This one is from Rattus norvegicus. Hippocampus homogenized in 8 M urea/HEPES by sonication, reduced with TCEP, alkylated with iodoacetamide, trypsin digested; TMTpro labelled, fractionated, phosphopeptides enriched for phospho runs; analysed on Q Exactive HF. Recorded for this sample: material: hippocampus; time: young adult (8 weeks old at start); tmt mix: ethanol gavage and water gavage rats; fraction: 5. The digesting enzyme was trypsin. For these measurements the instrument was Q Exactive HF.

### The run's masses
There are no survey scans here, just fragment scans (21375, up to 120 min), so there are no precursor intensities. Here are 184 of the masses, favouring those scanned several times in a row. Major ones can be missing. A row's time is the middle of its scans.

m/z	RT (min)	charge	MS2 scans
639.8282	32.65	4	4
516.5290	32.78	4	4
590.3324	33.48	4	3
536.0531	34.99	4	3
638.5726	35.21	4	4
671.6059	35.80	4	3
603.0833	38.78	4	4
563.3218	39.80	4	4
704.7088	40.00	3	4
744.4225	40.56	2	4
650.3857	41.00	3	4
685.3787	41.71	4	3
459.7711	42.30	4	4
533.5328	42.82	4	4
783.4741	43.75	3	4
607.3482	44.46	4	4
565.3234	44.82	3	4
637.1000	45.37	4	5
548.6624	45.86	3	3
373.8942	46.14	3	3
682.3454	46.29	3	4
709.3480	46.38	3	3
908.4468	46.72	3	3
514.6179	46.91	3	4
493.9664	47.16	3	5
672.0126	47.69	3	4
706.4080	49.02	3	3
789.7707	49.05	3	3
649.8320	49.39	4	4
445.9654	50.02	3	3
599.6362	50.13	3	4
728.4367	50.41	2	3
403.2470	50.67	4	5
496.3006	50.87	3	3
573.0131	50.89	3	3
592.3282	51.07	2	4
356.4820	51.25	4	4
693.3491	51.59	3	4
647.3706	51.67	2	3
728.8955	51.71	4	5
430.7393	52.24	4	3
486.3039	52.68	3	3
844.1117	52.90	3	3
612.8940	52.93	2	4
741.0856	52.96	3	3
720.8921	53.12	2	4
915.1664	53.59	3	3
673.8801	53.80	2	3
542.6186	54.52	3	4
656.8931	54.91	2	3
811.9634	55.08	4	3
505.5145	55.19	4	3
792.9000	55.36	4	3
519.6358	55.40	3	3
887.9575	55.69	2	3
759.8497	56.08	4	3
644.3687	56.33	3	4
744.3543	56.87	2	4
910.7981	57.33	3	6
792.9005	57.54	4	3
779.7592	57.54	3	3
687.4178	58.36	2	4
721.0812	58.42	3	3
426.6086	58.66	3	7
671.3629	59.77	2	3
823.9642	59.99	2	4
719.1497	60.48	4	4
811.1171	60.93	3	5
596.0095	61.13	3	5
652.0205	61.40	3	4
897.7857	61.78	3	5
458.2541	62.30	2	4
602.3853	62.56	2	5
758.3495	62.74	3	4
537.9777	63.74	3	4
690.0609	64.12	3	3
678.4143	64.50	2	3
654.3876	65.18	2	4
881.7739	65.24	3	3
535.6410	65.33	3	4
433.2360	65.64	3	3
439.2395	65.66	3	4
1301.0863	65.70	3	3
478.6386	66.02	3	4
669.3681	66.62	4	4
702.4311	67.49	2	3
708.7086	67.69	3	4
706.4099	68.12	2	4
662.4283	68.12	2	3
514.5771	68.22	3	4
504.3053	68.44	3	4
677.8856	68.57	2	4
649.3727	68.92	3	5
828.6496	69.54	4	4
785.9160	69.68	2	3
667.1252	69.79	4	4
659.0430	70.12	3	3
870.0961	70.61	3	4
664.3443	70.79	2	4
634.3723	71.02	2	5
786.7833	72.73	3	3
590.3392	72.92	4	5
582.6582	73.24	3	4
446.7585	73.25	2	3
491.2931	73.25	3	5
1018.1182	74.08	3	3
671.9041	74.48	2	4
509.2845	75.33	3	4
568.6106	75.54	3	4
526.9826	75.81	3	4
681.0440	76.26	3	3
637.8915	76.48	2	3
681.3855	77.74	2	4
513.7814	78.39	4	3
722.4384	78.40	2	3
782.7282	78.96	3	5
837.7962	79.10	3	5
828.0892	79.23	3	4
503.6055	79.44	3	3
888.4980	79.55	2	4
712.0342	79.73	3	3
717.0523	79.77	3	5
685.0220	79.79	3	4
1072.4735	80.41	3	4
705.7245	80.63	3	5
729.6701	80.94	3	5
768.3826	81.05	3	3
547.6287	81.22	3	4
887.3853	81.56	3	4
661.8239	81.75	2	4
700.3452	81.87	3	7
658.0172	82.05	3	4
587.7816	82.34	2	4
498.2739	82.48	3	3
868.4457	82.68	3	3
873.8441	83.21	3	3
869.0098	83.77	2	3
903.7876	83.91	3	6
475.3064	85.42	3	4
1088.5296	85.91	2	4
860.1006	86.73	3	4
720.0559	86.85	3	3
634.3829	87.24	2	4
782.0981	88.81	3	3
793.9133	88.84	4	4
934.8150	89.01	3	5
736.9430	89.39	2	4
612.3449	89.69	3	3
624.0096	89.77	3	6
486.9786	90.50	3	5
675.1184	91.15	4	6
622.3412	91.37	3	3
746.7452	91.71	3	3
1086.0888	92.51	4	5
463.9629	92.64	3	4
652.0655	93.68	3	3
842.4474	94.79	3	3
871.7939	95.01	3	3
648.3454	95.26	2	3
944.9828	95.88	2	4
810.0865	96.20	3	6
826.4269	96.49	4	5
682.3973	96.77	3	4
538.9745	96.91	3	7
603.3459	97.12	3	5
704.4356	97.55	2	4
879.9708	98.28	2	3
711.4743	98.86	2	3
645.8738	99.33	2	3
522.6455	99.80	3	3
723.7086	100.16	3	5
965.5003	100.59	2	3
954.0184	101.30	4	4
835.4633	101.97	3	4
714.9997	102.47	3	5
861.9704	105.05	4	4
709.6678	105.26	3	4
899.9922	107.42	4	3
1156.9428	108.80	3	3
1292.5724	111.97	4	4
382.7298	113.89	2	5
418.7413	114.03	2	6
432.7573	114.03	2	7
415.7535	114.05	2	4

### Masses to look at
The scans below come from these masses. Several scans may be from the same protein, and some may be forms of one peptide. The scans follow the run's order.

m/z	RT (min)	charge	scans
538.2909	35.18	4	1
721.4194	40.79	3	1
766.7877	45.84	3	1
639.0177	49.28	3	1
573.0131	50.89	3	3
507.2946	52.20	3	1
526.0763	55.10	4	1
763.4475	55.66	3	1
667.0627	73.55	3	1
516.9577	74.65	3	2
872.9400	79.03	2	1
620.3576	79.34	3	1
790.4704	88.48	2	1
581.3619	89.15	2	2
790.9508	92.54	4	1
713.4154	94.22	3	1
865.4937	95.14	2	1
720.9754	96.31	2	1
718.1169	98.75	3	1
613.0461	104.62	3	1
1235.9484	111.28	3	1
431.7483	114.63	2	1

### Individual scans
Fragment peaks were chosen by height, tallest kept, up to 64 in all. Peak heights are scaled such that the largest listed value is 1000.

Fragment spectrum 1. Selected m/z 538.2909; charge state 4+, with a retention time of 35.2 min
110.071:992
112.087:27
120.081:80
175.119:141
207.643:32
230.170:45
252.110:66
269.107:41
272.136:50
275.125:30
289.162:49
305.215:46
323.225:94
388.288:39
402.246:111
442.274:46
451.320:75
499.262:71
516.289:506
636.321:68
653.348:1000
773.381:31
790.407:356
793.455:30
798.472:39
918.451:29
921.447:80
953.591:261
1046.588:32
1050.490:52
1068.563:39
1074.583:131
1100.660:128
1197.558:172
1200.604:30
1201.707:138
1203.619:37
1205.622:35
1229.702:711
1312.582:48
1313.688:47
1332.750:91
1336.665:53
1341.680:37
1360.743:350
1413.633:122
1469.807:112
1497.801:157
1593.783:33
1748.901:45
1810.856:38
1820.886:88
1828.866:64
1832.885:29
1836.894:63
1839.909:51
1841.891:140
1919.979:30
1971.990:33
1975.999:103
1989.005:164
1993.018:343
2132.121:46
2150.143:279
Ion assignments: y1 = 175.119, y2 = 289.162, y3 = 402.246, y4 = 516.289, y5 = 653.348, y6 = 790.407, y7 = 921.447, y8 = 1050.490, y9 = 1197.558, y10 = 1312.582, y11 = 1413.633, b3 = 953.591, b4 = 1100.660, b5 = 1229.702, b6 = 1360.743, b7 = 1497.801, b9 = 1748.901, y2-NH3 = 272.136, y4-NH3 = 499.262, y5-NH3 = 636.321, y6-NH3 = 773.381, a5 = 1201.707, a6 = 1332.750, a7 = 1469.807, p = 2150.143, int HN = 252.110, int MH = 269.107, int HH = 275.125, imm. H = 110.071, imm. R-NH3 = 112.087, imm. F = 120.081, tag ion = 305.215
Interpretation: [TMTpro]-K[TMTpro]TDFEMHHNINR
Match confidence: 99%

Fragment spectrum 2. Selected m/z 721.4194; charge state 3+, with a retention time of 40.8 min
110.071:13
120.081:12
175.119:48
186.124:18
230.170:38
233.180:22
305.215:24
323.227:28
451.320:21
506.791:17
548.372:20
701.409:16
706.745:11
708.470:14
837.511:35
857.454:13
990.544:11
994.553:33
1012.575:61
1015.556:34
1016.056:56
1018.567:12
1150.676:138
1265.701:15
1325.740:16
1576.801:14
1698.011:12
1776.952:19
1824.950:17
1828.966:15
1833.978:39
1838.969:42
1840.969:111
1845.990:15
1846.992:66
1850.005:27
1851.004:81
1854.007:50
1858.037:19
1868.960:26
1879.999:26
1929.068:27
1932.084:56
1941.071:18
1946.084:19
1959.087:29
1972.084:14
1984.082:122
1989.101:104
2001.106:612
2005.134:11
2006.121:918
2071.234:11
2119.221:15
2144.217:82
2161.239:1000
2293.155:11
Ion assignments: y1 = 175.119, y3 = 708.470, y4 = 837.511, y7 = 1150.676, y8 = 1265.701, y9 = 1698.011, b3 = 1012.575, b3++ = 506.791, b6 = 1325.740, tag ion = 305.215
Interpretation: [TMTpro]-C[Carbamidomethyl]K[TMTpro]DALEETK[TMTpro]R
Match confidence: 90%

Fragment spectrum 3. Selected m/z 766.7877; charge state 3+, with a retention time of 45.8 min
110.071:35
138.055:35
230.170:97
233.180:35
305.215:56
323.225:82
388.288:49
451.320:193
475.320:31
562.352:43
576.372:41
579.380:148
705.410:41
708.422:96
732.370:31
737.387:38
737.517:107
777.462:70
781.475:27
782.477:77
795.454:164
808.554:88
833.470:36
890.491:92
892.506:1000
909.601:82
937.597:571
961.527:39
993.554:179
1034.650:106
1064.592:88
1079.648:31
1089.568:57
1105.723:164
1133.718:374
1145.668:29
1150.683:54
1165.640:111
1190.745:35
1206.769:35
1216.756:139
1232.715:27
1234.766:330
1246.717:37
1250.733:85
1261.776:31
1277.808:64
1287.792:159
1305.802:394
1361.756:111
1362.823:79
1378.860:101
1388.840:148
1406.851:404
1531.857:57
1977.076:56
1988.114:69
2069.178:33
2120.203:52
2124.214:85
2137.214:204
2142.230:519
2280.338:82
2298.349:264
Ion assignments: y1 = 451.320, y2 = 579.380, y3 = 708.422, y4 = 795.454, y5 = 892.506, y6 = 993.554, y7 = 1064.592, y8 = 1165.640, y10 = 1361.756, b1 = 737.517, b2 = 808.554, b3 = 937.597, b4 = 1034.650, b5 = 1133.718, b6 = 1234.766, b7 = 1305.802, b8 = 1406.851, y2-NH3 = 562.352, y11-NH3++ = 737.387, b6-H2O = 1216.756, b7-H2O = 1287.792, b8-H2O = 1388.840, a3 = 909.601, a5 = 1105.723, a6 = 1206.769, a7 = 1277.808, a8 = 1378.860, p = 2298.349, tag ion = 305.215
Interpretation: [TMTpro]-K[TMTpro]AEPVTATPSEQK[TMTpro]
Match confidence: 99%

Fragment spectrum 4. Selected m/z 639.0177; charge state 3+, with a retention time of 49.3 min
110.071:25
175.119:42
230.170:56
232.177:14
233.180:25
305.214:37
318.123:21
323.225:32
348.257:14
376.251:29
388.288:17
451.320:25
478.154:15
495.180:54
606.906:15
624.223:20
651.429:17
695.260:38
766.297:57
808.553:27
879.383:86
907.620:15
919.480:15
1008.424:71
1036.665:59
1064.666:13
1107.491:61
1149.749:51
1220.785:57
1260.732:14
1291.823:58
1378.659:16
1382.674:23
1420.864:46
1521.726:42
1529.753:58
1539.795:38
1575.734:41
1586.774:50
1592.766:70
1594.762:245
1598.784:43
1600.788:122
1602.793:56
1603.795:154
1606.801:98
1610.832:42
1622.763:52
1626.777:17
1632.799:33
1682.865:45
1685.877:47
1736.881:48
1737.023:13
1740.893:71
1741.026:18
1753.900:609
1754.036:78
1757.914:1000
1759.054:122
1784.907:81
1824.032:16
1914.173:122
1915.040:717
Ion assignments: y1 = 175.119, y3 = 495.180, y4 = 624.223, y5 = 695.260, y6 = 766.297, y7 = 879.383, y8 = 1008.424, y9 = 1107.491, y10 = 1539.795, b1 = 376.251, b2 = 808.553, b3 = 907.620, b4 = 1036.665, b5 = 1149.749, b6 = 1220.785, b7 = 1291.823, b8 = 1420.864, y2-NH3 = 318.123, y3-NH3 = 478.154, a1 = 348.257, p = 1915.040, tag ion = 305.214
Interpretation: [TMTpro]-AK[TMTpro]VELAAEC[Carbamidomethyl]C[Carbamidomethyl]R
Match confidence: 99%

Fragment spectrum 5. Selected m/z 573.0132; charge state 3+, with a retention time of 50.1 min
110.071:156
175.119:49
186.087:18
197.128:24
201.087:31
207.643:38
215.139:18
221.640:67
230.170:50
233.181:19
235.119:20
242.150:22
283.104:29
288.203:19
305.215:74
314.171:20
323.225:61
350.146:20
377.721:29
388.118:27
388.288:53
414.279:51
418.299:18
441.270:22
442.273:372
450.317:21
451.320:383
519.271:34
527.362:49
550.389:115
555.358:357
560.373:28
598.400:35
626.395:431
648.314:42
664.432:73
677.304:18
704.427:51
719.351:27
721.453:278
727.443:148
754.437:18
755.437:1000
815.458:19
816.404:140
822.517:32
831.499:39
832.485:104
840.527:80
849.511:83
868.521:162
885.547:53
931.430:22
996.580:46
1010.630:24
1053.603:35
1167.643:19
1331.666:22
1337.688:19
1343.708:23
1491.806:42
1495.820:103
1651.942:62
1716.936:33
Ion assignments: y1 = 451.320, y2 = 550.389, y3 = 664.432, y4 = 721.453, y5 = 849.511, b1 = 442.273, b1++ = 221.640, b2 = 555.358, b3 = 626.395, b4 = 755.437, b5 = 868.521, b6 = 996.580, b7 = 1053.603, b8 = 1167.643, y4-NH3 = 704.427, y5-NH3 = 832.485, a1 = 414.279, a2 = 527.362, a3 = 598.400, a4 = 727.443, a5 = 840.527, int QG = 186.087, int AE = 201.087, int IQ = 242.150, int LAE = 314.171, imm. H = 110.071, tag ion = 305.215
Interpretation: [TMTpro]-HLAEIQGNVK[TMTpro]
Match confidence: 99%

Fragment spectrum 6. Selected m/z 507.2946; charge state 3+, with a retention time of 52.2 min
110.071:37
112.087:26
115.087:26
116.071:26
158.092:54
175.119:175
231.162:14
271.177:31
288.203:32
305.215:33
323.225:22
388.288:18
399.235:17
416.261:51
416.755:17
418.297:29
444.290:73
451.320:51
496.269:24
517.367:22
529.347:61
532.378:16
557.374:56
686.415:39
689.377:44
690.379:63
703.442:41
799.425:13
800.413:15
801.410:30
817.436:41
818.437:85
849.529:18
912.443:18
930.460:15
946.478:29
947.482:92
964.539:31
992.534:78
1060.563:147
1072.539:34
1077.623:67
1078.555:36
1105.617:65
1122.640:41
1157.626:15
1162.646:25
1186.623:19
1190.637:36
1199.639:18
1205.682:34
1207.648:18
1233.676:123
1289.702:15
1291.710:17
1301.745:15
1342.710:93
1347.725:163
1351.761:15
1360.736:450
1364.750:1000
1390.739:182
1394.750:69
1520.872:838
Ion assignments: y1 = 175.119, y2 = 288.203, y3 = 416.261, y4 = 529.347, y5 = 689.377, y6 = 817.436, y7 = 946.478, b1++ = 231.162, b3 = 703.442, b5++ = 496.269, y1-NH3 = 158.092, y2-NH3 = 271.177, y3-NH3 = 399.235, y6-NH3 = 800.413, b2-NH3 = 557.374, b3-NH3 = 686.415, imm. R-NH3 = 112.087, tag ion = 305.215
Interpretation: [TMTpro]-RLEQC[Carbamidomethyl]LQLR
Match confidence: 90%

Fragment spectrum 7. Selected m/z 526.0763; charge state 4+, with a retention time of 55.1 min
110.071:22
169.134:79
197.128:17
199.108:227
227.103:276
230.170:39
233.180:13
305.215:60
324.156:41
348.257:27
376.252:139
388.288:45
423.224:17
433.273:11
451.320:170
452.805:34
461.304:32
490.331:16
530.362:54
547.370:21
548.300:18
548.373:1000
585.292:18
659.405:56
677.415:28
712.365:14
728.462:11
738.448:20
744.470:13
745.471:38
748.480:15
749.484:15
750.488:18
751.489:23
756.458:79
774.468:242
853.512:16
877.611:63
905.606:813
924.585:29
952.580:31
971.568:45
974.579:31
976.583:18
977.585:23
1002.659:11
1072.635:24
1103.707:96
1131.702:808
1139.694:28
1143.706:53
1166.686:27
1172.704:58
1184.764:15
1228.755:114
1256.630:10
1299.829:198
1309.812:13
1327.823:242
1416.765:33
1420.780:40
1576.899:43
Ion assignments: y1 = 451.320, y2 = 548.373, y3 = 677.415, y4 = 774.468, b1 = 376.252, b3 = 905.606, b4 = 1002.659, b5 = 1131.702, b6 = 1228.755, b7 = 1327.823, y2-H2O = 530.362, y3-H2O = 659.405, y4-H2O = 756.458, y6-H2O = 952.580, b7-H2O = 1309.812, a1 = 348.257, a3 = 877.611, a5 = 1103.707, a7 = 1299.829, int PV-CO = 169.134, int PV = 197.128, int PE-CO = 199.108, int PE = 227.103, int PEP = 324.156, int PEPV = 423.224, int PK[TMTpro]PEP = 853.512, tag ion = 305.215
Interpretation: [TMTpro]-APK[TMTpro]PEPVPEPK[TMTpro]
Match confidence: 99%

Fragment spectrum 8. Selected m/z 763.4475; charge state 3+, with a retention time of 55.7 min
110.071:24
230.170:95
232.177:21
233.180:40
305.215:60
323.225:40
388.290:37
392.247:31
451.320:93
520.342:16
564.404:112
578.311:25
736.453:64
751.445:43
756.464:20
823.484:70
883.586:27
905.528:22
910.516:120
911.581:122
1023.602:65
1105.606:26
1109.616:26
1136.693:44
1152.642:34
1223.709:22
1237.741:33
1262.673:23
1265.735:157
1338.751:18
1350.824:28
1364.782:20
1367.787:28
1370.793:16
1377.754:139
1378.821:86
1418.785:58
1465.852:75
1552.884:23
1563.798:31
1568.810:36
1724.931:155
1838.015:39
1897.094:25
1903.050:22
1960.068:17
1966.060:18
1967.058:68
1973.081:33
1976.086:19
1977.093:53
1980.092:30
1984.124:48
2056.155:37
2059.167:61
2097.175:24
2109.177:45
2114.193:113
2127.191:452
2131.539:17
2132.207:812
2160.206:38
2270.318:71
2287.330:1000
Ion assignments: y1 = 451.320, y2 = 564.404, y4 = 736.453, y5 = 823.484, y6 = 910.516, y7 = 1023.602, y8 = 1152.642, y10 = 1377.754, y11++ = 905.528, y12 = 1897.094, b1 = 392.247, b3 = 911.581, b5 = 1136.693, b6 = 1265.735, b7 = 1378.821, b8 = 1465.852, b9 = 1552.884, b11 = 1724.931, b12 = 1838.015, a3 = 883.586, a6 = 1237.741, a7 = 1350.824, tag ion = 305.215
Interpretation: [TMTpro]-SSK[TMTpro]PQELSSGDLK[TMTpro]
Match confidence: 99%

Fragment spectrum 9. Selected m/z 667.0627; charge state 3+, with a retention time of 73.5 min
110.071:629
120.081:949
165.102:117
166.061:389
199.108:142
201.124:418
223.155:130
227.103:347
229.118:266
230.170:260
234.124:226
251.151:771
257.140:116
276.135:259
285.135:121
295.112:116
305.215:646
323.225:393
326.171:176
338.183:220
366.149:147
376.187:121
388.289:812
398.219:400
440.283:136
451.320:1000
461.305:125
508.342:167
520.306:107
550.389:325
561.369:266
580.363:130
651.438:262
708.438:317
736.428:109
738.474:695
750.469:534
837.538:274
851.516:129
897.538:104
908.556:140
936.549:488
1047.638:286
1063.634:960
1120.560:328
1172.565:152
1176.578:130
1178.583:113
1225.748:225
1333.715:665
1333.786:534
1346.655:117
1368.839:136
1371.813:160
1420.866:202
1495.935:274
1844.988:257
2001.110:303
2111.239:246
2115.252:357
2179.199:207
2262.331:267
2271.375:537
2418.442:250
Ion assignments: y1 = 451.320, y2 = 550.389, y3 = 651.438, y4 = 738.474, y5 = 837.538, y7 = 1063.634, y8 = 1495.935, b2 = 229.118, b3 = 376.187, b5 = 936.549, a2 = 201.124, a5 = 908.556, int PEV = 326.171, int FQK[TMTpro] = 708.438, imm. F = 120.081, tag ion = 305.215
Interpretation: DLFQK[TMTpro]PEVSTVK[TMTpro]
Match confidence: 99%

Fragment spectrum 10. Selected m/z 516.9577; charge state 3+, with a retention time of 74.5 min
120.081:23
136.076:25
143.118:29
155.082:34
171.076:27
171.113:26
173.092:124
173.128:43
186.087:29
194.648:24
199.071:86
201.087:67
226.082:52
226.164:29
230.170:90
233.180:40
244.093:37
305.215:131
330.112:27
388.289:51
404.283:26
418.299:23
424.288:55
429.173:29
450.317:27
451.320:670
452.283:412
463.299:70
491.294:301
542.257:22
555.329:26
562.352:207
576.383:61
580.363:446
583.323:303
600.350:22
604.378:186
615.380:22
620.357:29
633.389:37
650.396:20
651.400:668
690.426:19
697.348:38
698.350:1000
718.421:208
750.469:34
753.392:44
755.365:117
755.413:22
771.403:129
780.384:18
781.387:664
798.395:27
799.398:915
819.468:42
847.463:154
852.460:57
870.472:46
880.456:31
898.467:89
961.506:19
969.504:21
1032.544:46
Ion assignments: y1 = 451.320, y1++ = 226.164, y2 = 580.363, y3 = 651.400, y4 = 750.469, b1 = 452.283, b2 = 583.323, b3 = 698.350, b4 = 799.398, b5 = 898.467, b6 = 969.504, y2-H2O = 562.352, y3-H2O = 633.389, b4-H2O = 781.387, b5-H2O = 880.456, a1 = 424.288, a2 = 555.329, a4 = 771.403, a5 = 870.472, int VA-CO = 143.118, int VA = 171.113, int AE-CO = 173.092, int AE = 201.087, imm. F = 120.081, tag ion = 305.215
Interpretation: [TMTpro]-FMDTVAEK[TMTpro]
Match confidence: 99%

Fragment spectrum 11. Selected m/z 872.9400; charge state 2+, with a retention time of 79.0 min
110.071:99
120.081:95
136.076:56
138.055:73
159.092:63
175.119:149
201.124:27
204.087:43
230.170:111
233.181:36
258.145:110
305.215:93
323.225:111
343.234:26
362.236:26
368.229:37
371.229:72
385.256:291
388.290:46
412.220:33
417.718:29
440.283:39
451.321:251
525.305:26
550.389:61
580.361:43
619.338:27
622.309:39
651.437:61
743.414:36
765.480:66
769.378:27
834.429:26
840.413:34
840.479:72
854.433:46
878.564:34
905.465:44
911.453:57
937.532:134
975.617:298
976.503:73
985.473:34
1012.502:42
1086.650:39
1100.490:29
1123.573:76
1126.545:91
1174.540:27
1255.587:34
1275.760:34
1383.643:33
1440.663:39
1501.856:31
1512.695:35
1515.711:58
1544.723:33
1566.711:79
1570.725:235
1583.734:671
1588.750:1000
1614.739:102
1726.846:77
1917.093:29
Ion assignments: y1 = 175.119, y4 = 622.309, y5 = 769.378, y6 = 840.413, y7 = 911.453, y8 = 1012.502, y9 = 1126.545, y10 = 1255.587, y11 = 1383.643, b1 = 362.236, b3 = 619.338, b5 = 834.429, b6 = 905.465, b7 = 976.503, b8 = 1123.573, imm. F = 120.081, imm. W = 159.092, tag ion = 305.215
Interpretation: [TMTpro]-GQENTAAFWFNR
Match confidence: 99%

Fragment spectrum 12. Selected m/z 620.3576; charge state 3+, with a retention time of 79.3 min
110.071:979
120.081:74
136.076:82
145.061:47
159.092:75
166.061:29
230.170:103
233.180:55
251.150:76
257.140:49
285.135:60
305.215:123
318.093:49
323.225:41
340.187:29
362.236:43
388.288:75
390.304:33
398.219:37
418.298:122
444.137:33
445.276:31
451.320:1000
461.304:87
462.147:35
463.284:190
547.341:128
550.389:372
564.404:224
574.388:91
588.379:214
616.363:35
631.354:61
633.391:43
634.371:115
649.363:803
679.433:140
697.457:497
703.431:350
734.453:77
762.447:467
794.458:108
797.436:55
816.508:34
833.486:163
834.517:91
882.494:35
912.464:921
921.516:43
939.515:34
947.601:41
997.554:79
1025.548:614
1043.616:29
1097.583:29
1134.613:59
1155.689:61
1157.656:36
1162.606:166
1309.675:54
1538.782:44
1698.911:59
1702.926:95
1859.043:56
Ion assignments: y1 = 451.320, y2 = 550.389, y3 = 697.457, y4 = 834.517, y5 = 947.601, b1 = 418.298, b2 = 547.341, b3 = 634.371, b4 = 797.436, b5 = 912.464, b6 = 1025.548, b7 = 1162.606, b8 = 1309.675, y4-H2O = 816.508, b3-H2O = 616.363, a1 = 390.304, a6 = 997.554, a7 = 1134.613, int LH = 251.150, int HF-CO = 257.140, int HF = 285.135, int LHF = 398.219, imm. H = 110.071, imm. F = 120.081, imm. Y = 136.076, tag ion = 305.215
Interpretation: [TMTpro]-IESYDLHFVK[TMTpro]
Match confidence: 99%

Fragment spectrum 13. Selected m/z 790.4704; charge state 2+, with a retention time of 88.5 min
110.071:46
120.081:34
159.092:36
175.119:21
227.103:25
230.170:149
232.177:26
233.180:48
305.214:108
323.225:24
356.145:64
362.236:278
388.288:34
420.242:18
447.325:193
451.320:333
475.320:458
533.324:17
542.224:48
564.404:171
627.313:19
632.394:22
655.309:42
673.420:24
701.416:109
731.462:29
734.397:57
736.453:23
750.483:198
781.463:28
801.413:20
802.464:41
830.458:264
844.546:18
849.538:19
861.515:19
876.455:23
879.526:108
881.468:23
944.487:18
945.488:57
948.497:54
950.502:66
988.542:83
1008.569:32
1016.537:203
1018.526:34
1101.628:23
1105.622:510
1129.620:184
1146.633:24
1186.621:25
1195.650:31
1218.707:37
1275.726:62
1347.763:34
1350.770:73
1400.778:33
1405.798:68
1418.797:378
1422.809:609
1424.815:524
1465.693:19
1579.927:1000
Ion assignments: y1 = 451.320, y2 = 564.404, y3 = 750.483, y4 = 879.526, y5 = 1008.569, y6 = 1105.622, y7 = 1218.707, b1 = 362.236, b2 = 475.320, b4 = 701.416, b5 = 830.458, b6 = 1016.537, b7 = 1129.620, y4-H2O = 861.515, a2 = 447.325, a4 = 673.420, a5 = 802.464, a6 = 988.542, a7 = 1101.628, p-H2O++ = 781.463, p = 1579.927, int PE = 227.103, int PEE = 356.145, int PEEW = 542.224, int PEEWL = 655.309, imm. W = 159.092, tag ion = 305.214
Interpretation: [TMTpro]-GLPEEWLK[TMTpro]
Match confidence: 99%
Likely also present: [TMTpro]-DIVVLGVEK[TMTpro] [z=2] - b2 = 533.324, b3 = 632.394, b4 = 731.462, y4 = 736.453, b5 = 844.546, y5 = 849.538

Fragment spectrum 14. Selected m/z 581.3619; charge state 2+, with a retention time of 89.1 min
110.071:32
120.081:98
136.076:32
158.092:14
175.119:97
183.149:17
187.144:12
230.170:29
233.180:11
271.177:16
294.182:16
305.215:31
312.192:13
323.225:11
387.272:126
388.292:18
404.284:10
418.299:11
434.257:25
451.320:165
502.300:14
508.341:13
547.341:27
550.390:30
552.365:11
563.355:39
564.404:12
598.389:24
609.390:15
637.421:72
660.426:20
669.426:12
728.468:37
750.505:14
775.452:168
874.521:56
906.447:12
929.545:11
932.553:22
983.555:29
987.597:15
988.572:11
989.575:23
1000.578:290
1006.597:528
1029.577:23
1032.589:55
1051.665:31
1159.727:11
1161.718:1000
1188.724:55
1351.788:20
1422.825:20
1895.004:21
Ion assignments: y1 = 175.119, y3 = 387.272, y4 = 502.300, y6 = 728.468, b1 = 434.257, b2 = 547.341, b3 = 660.426, b4 = 775.452, b5 = 874.521, b6 = 987.597, y1-NH3 = 158.092, y2-NH3 = 271.177, p = 1161.718, tag ion = 305.215
Interpretation: [TMTpro]-ELLDVLR
Match confidence: 99%

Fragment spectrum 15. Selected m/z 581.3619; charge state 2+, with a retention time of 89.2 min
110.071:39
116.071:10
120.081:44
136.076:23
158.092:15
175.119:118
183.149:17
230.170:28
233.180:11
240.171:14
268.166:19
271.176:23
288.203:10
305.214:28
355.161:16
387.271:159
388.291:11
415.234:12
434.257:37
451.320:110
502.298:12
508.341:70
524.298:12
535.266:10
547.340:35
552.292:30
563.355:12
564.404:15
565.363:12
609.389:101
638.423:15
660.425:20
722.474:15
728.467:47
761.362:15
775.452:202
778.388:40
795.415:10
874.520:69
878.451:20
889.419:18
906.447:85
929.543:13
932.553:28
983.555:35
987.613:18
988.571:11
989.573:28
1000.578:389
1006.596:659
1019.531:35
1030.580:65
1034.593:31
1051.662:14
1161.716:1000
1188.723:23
The same precursor as scan 14 and at about the same time. Shared peaks include that scan's b3, b4, b5, b6, y1, y3, y4 and y6.
Ion assignments: y1 = 175.119, y2 = 288.203, y3 = 387.271, y4 = 502.298, y6 = 728.467, b1 = 434.257, b2 = 547.340, b3 = 660.425, b4 = 775.452, b5 = 874.520, b6 = 987.613, y1-NH3 = 158.092, y2-NH3 = 271.176, p = 1161.716, tag ion = 305.214
Interpretation: [TMTpro]-ELLDVLR
Match confidence: 99%

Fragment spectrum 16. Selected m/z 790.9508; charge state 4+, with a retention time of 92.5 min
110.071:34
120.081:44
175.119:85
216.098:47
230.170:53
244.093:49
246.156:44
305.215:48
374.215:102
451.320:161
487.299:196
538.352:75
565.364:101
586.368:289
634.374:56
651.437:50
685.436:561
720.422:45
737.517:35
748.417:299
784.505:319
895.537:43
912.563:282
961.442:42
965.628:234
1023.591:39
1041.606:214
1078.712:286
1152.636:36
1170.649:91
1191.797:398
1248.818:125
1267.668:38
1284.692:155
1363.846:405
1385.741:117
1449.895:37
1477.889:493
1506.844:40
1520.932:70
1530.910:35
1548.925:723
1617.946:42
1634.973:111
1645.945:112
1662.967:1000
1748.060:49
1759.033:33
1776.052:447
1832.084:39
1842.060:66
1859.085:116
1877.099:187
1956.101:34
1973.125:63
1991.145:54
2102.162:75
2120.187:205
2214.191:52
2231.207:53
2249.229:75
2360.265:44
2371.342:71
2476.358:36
Ion assignments: y1 = 175.119, y2 = 246.156, y3 = 374.215, y4 = 487.299, y5 = 586.368, y6 = 685.436, y7 = 784.505, y8 = 912.563, y9 = 1041.606, y10 = 1170.649, y11 = 1284.692, y12 = 1385.741, b1 = 737.517, b3 = 965.628, b4 = 1078.712, b5 = 1191.797, b6 = 1248.818, b7 = 1363.846, b8 = 1477.889, b9 = 1548.925, b10 = 1662.967, b11 = 1776.052, b12 = 1877.099, b13 = 1991.145, b14 = 2120.187, b15 = 2249.229, b17 = 2476.358, y8-NH3 = 895.537, y9-H2O = 1023.591, y10-H2O = 1152.636, y11-NH3 = 1267.668, b9-H2O = 1530.910, b10-NH3 = 1645.945, b11-NH3 = 1759.033, b12-H2O = 1859.085, b13-H2O = 1973.125, b14-H2O = 2102.162, b15-H2O = 2231.207, b16-NH3 = 2360.265, a8 = 1449.895, a9 = 1520.932, a10 = 1634.973, a11 = 1748.060, int TN = 216.098, int NE = 244.093, tag ion = 305.215
Interpretation: [TMTpro]-K[TMTpro]LDILGDNANLTNEEQVVVIQAR
Match confidence: 99%

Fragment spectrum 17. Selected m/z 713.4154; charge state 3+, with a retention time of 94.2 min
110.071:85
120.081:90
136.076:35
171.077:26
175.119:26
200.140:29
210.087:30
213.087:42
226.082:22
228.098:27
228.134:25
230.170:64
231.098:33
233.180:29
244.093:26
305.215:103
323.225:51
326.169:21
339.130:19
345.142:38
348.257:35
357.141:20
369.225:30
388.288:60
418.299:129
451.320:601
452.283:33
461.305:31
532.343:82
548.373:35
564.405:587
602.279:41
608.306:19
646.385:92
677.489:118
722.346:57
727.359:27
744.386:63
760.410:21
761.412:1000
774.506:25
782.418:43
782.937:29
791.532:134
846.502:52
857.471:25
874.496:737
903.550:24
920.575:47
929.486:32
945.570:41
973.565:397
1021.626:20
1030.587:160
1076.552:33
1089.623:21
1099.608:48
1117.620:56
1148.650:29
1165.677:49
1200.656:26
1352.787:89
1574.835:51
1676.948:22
Ion assignments: y1 = 451.320, y2 = 564.405, y3 = 677.489, y4 = 791.532, y5 = 920.575, y6 = 1021.626, y8 = 1165.677, b1 = 418.299, b2 = 532.343, b3 = 646.385, b4 = 761.412, b5 = 874.496, b6 = 973.565, b7 = 1030.587, b8 = 1117.620, b12 = 1574.835, y4-NH3 = 774.506, y5-NH3 = 903.550, y8-NH3 = 1148.650, b4-NH3 = 744.386, b5-NH3 = 857.471, b8-H2O = 1099.608, b9-H2O = 1200.656, a5 = 846.502, a6 = 945.570, a8 = 1089.623, int NL-CO = 200.140, int TE-H2O = 213.087, int EN-H2O = 226.082, int NL = 228.134, int TE = 231.098, int EN = 244.093, int TEN = 345.142, tag ion = 305.215
Interpretation: [TMTpro]-LNNDLVGSTENLLK[TMTpro]
Match confidence: 99%

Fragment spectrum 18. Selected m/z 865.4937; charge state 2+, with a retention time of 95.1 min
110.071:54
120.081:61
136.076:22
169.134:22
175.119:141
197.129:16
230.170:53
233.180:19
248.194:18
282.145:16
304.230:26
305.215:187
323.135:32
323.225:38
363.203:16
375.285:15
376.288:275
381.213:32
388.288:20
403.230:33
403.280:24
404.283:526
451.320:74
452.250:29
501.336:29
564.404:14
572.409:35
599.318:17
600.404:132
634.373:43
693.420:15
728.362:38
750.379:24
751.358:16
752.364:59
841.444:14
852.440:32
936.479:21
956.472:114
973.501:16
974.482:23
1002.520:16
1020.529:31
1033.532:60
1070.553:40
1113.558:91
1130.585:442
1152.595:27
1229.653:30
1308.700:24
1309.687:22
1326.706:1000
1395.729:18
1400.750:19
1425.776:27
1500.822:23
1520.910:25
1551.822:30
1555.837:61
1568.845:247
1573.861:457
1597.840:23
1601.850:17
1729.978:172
Ion assignments: y1 = 175.119, y3 = 403.230, y6 = 750.379, y8 = 936.479, y9 = 1033.532, y10 = 1130.585, y11 = 1229.653, y12 = 1326.706, b1 = 404.283, b2 = 501.336, b3 = 600.404, y10-NH3 = 1113.558, y12-H2O = 1308.700, y12-NH3 = 1309.687, a1 = 376.288, a3 = 572.409, p = 1729.978, int PV-CO = 169.134, int PV = 197.129, int PPS = 282.145, int VPPS = 381.213, int PPSVA = 452.250, int PPSVAF = 599.318, imm. F = 120.081, tag ion = 305.215
Interpretation: [TMTpro]-VPVPPSVAFELDR
Match confidence: 99%

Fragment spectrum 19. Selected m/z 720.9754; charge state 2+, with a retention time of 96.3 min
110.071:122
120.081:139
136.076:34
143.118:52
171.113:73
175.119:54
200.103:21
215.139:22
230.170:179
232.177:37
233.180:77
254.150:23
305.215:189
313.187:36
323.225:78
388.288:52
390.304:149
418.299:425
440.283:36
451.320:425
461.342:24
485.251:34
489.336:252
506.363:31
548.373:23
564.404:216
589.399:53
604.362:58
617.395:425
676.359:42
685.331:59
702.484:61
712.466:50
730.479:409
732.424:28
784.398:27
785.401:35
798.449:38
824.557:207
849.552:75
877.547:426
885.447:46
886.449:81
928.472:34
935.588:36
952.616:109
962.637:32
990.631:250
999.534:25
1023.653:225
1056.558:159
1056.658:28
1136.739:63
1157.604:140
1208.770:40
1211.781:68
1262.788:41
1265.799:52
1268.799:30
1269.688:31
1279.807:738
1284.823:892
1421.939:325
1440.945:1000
Ion assignments: y1 = 451.320, y2 = 564.404, y4 = 824.557, y5 = 952.616, y6 = 1023.653, b1 = 418.299, b2 = 489.336, b3 = 617.395, b4 = 730.479, b5 = 877.547, b6 = 990.631, y5-NH3 = 935.588, a1 = 390.304, a2 = 461.342, a3 = 589.399, a4 = 702.484, a5 = 849.552, a6 = 962.637, p-NH3++ = 712.466, p = 1440.945, int AQ = 200.103, int AQL = 313.187, imm. F = 120.081, tag ion = 305.215
Interpretation: [TMTpro]-LAQLFIK[TMTpro]
Match confidence: 99%

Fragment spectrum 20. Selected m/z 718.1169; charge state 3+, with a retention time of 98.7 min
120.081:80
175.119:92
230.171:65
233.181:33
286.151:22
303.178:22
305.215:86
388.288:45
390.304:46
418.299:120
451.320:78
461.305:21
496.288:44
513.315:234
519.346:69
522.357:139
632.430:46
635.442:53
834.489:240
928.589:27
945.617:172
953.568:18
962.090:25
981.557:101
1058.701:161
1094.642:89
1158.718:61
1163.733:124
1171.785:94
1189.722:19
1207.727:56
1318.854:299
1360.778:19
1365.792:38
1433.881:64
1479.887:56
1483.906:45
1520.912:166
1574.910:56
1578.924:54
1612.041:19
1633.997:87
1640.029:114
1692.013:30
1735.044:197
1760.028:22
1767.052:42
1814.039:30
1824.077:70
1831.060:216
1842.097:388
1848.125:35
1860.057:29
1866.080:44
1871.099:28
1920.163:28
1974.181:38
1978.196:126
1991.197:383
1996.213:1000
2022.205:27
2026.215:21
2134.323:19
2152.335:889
Ion assignments: y1 = 175.119, y2 = 303.178, y4 = 513.315, y5 = 945.617, y6 = 1058.701, y7 = 1171.785, y8 = 1318.854, y9 = 1433.881, y10 = 1520.912, y11 = 1633.997, y12 = 1735.044, b1 = 418.299, b2 = 519.346, b3 = 632.430, b5 = 834.489, b6 = 981.557, b7 = 1094.642, b8 = 1207.727, b9 = 1640.029, y2-NH3 = 286.151, y4-NH3 = 496.288, y5-NH3 = 928.589, b8-H2O = 1189.722, a1 = 390.304, a6 = 953.568, a9 = 1612.041, p = 2152.335, imm. F = 120.081, tag ion = 305.215
Interpretation: [TMTpro]-LTLSDFLIK[TMTpro]PIQR
Match confidence: 99%

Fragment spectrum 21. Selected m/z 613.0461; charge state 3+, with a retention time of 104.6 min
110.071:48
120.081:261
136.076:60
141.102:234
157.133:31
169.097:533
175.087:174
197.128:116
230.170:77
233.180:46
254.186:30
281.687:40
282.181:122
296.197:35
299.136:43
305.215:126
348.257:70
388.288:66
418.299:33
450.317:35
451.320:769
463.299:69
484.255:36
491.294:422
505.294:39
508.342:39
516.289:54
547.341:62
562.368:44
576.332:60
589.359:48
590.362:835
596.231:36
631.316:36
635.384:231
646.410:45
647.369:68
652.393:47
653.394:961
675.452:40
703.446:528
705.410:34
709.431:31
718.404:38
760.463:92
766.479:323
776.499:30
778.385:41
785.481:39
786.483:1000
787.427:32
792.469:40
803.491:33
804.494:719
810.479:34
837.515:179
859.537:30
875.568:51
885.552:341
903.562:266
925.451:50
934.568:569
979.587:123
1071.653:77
Ion assignments: y1 = 451.320, y2 = 653.394, y3 = 766.479, y4 = 837.515, y5 = 934.568, b1 = 491.294, b2 = 590.362, b3 = 703.446, b4 = 804.494, b5 = 903.562, b7 = 1071.653, y2-H2O = 635.384, b4-H2O = 786.483, b5-H2O = 885.552, a1 = 463.299, a2 = 562.368, a3 = 675.452, a4 = 776.499, a5 = 875.568, int PA-CO = 141.102, int PA = 169.097, int VP = 197.128, int PAI = 282.181, int PAIW[Oxidation] = 484.255, tag ion = 305.215
Interpretation: [TMTpro]-WVITVPAIW[Oxidation]K[TMTpro]
Match confidence: 70%
Close rivals: [TMTpro]-WVLTVPAIW[Oxidation]K[TMTpro] 15%
The sequence fits with Ile and with Leu.

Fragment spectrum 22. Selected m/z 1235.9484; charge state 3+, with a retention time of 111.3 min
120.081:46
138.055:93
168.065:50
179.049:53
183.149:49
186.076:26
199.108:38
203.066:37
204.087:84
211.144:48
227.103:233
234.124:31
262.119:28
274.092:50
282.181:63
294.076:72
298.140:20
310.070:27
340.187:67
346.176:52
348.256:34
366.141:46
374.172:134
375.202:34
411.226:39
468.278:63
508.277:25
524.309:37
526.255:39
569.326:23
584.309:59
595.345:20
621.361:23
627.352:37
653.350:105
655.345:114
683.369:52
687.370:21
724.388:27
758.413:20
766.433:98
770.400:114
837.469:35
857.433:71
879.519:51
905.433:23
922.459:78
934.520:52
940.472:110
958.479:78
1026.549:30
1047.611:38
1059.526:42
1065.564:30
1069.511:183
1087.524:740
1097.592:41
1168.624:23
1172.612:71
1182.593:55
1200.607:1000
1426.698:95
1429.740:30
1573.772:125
Ion assignments: y1 = 179.049, y2 = 294.076, b1 = 468.278, b2 = 569.326, b3 = 683.369, b4 = 770.400, b5 = 857.433, b6 = 958.479, b7 = 1087.524, b8 = 1200.607, b10 = 1426.698, b11 = 1573.772, b6-H2O = 940.472, b7-H2O = 1069.511, b8-H2O = 1182.593, a7 = 1059.526, a8 = 1172.612, int IP-CO = 183.149, int PT = 199.108, int IP = 211.144, int PE = 227.103, int NF-CO = 234.124, int NF = 262.119, int APE = 298.140, int EIP = 340.187, int FPT = 346.176, int PEF = 374.172, int NFL = 375.202, int APEI = 411.226, int PEIAL = 524.309, int PEIALE = 653.350, imm. F = 120.081
Interpretation: [TMTpro]-YTNSSTEIPEFPTAPEIALELLM[Oxidation]AVNFLDC[Carbamidomethyl]
Match confidence: 90%

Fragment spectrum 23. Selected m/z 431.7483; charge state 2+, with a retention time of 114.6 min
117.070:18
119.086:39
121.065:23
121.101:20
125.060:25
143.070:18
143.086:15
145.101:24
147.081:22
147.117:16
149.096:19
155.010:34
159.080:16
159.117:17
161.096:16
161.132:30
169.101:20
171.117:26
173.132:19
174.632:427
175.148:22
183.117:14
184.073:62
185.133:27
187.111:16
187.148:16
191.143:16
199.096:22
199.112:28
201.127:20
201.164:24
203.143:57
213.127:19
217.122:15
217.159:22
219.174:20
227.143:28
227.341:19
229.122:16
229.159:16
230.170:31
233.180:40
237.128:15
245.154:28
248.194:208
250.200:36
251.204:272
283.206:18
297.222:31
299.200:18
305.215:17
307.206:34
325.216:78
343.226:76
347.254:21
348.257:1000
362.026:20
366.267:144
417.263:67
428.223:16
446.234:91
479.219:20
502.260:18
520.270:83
Ion assignments: no assignments
Interpretation: unassigned

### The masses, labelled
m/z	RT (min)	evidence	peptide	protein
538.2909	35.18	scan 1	[TMTpro]-K[TMTpro]TDFEMHHNINR	Dock10
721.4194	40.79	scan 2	[TMTpro]-C[Carbamidomethyl]K[TMTpro]DALEETK[TMTpro]R	Dock10
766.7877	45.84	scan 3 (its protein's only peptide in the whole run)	[TMTpro]-K[TMTpro]AEPVTATPSEQK[TMTpro]	Nat9 (rests on one peptide)
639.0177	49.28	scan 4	[TMTpro]-AK[TMTpro]VELAAEC[Carbamidomethyl]C[Carbamidomethyl]R	Arhgef1
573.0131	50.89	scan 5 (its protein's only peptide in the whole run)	[TMTpro]-HLAEIQGNVK[TMTpro]	Tsga10 (rests on one peptide)
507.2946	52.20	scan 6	[TMTpro]-RLEQC[Carbamidomethyl]LQLR	Kalrn
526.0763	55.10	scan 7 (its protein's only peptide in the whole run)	[TMTpro]-APK[TMTpro]PEPVPEPK[TMTpro]	Srrm1 (rests on one peptide)
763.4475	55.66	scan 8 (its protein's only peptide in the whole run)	[TMTpro]-SSK[TMTpro]PQELSSGDLK[TMTpro]	Ptpn12 (rests on one peptide)
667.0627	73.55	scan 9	DLFQK[TMTpro]PEVSTVK[TMTpro]	Hspa12a
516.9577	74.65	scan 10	[TMTpro]-FMDTVAEK[TMTpro]	Clu
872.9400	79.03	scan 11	[TMTpro]-GQENTAAFWFNR	Map3k4
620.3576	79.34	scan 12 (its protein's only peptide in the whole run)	[TMTpro]-IESYDLHFVK[TMTpro]	Inpp5j (rests on one peptide)
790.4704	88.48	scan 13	[TMTpro]-GLPEEWLK[TMTpro]	Dock10
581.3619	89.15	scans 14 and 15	[TMTpro]-ELLDVLR	Map3k4
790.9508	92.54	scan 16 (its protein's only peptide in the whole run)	[TMTpro]-K[TMTpro]LDILGDNANLTNEEQVVVIQAR	Jakmip3 (rests on one peptide)
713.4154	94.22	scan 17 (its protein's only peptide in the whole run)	[TMTpro]-LNNDLVGSTENLLK[TMTpro]	Maco1 (rests on one peptide)
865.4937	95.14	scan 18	[TMTpro]-VPVPPSVAFELDR	Arhgef1
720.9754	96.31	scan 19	[TMTpro]-LAQLFIK[TMTpro]	Kalrn (or a close relative)
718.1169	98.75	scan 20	[TMTpro]-LTLSDFLIK[TMTpro]PIQR	Kalrn
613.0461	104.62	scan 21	[TMTpro]-WVITVPAIW[Oxidation]K[TMTpro] (I or L uncertain)	Hspa12a
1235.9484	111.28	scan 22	[TMTpro]-YTNSSTEIPEFPTAPEIALELLM[Oxidation]AVNFLDC[Carbamidomethyl]	a variant or close relative of Eloc
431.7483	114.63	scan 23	not assigned	-

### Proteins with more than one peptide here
- Scans 1, 2 and 13: 3 peptides of Dedicator of cytokinesis 10 (Dock10, A0ABK0KZN9). These scans cover residues 495-502, 1055-1064 and 1980-1991 of its 2209 residues.
- Scans 4 and 18: 2 peptides of Rho guanine nucleotide exchange factor 1 (Arhgef1, Q9Z1I6). These scans cover residues 110-122 and 584-594 of its 919 residues.
- Scans 6, 19 and 20: 3 peptides of Kalirin (Kalrn, P97924). These scans cover residues 867-875, 1976-1982 and 2022-2034 of its 2959 residues. 1 of the peptides could also come from a close relative.
- Scans 9 and 21: 2 peptides of Heat shock 70 kDa protein 12A (Hspa12a, A0A8I6A691). These scans cover residues 215-224 and 481-492 of its 691 residues.
- Scans 11, 14 and 15: 2 peptides of Mitogen-activated protein kinase kinase kinase 4 (Map3k4, A0A8I5ZUS1). These scans cover residues 241-252 and 831-837 of its 1619 residues.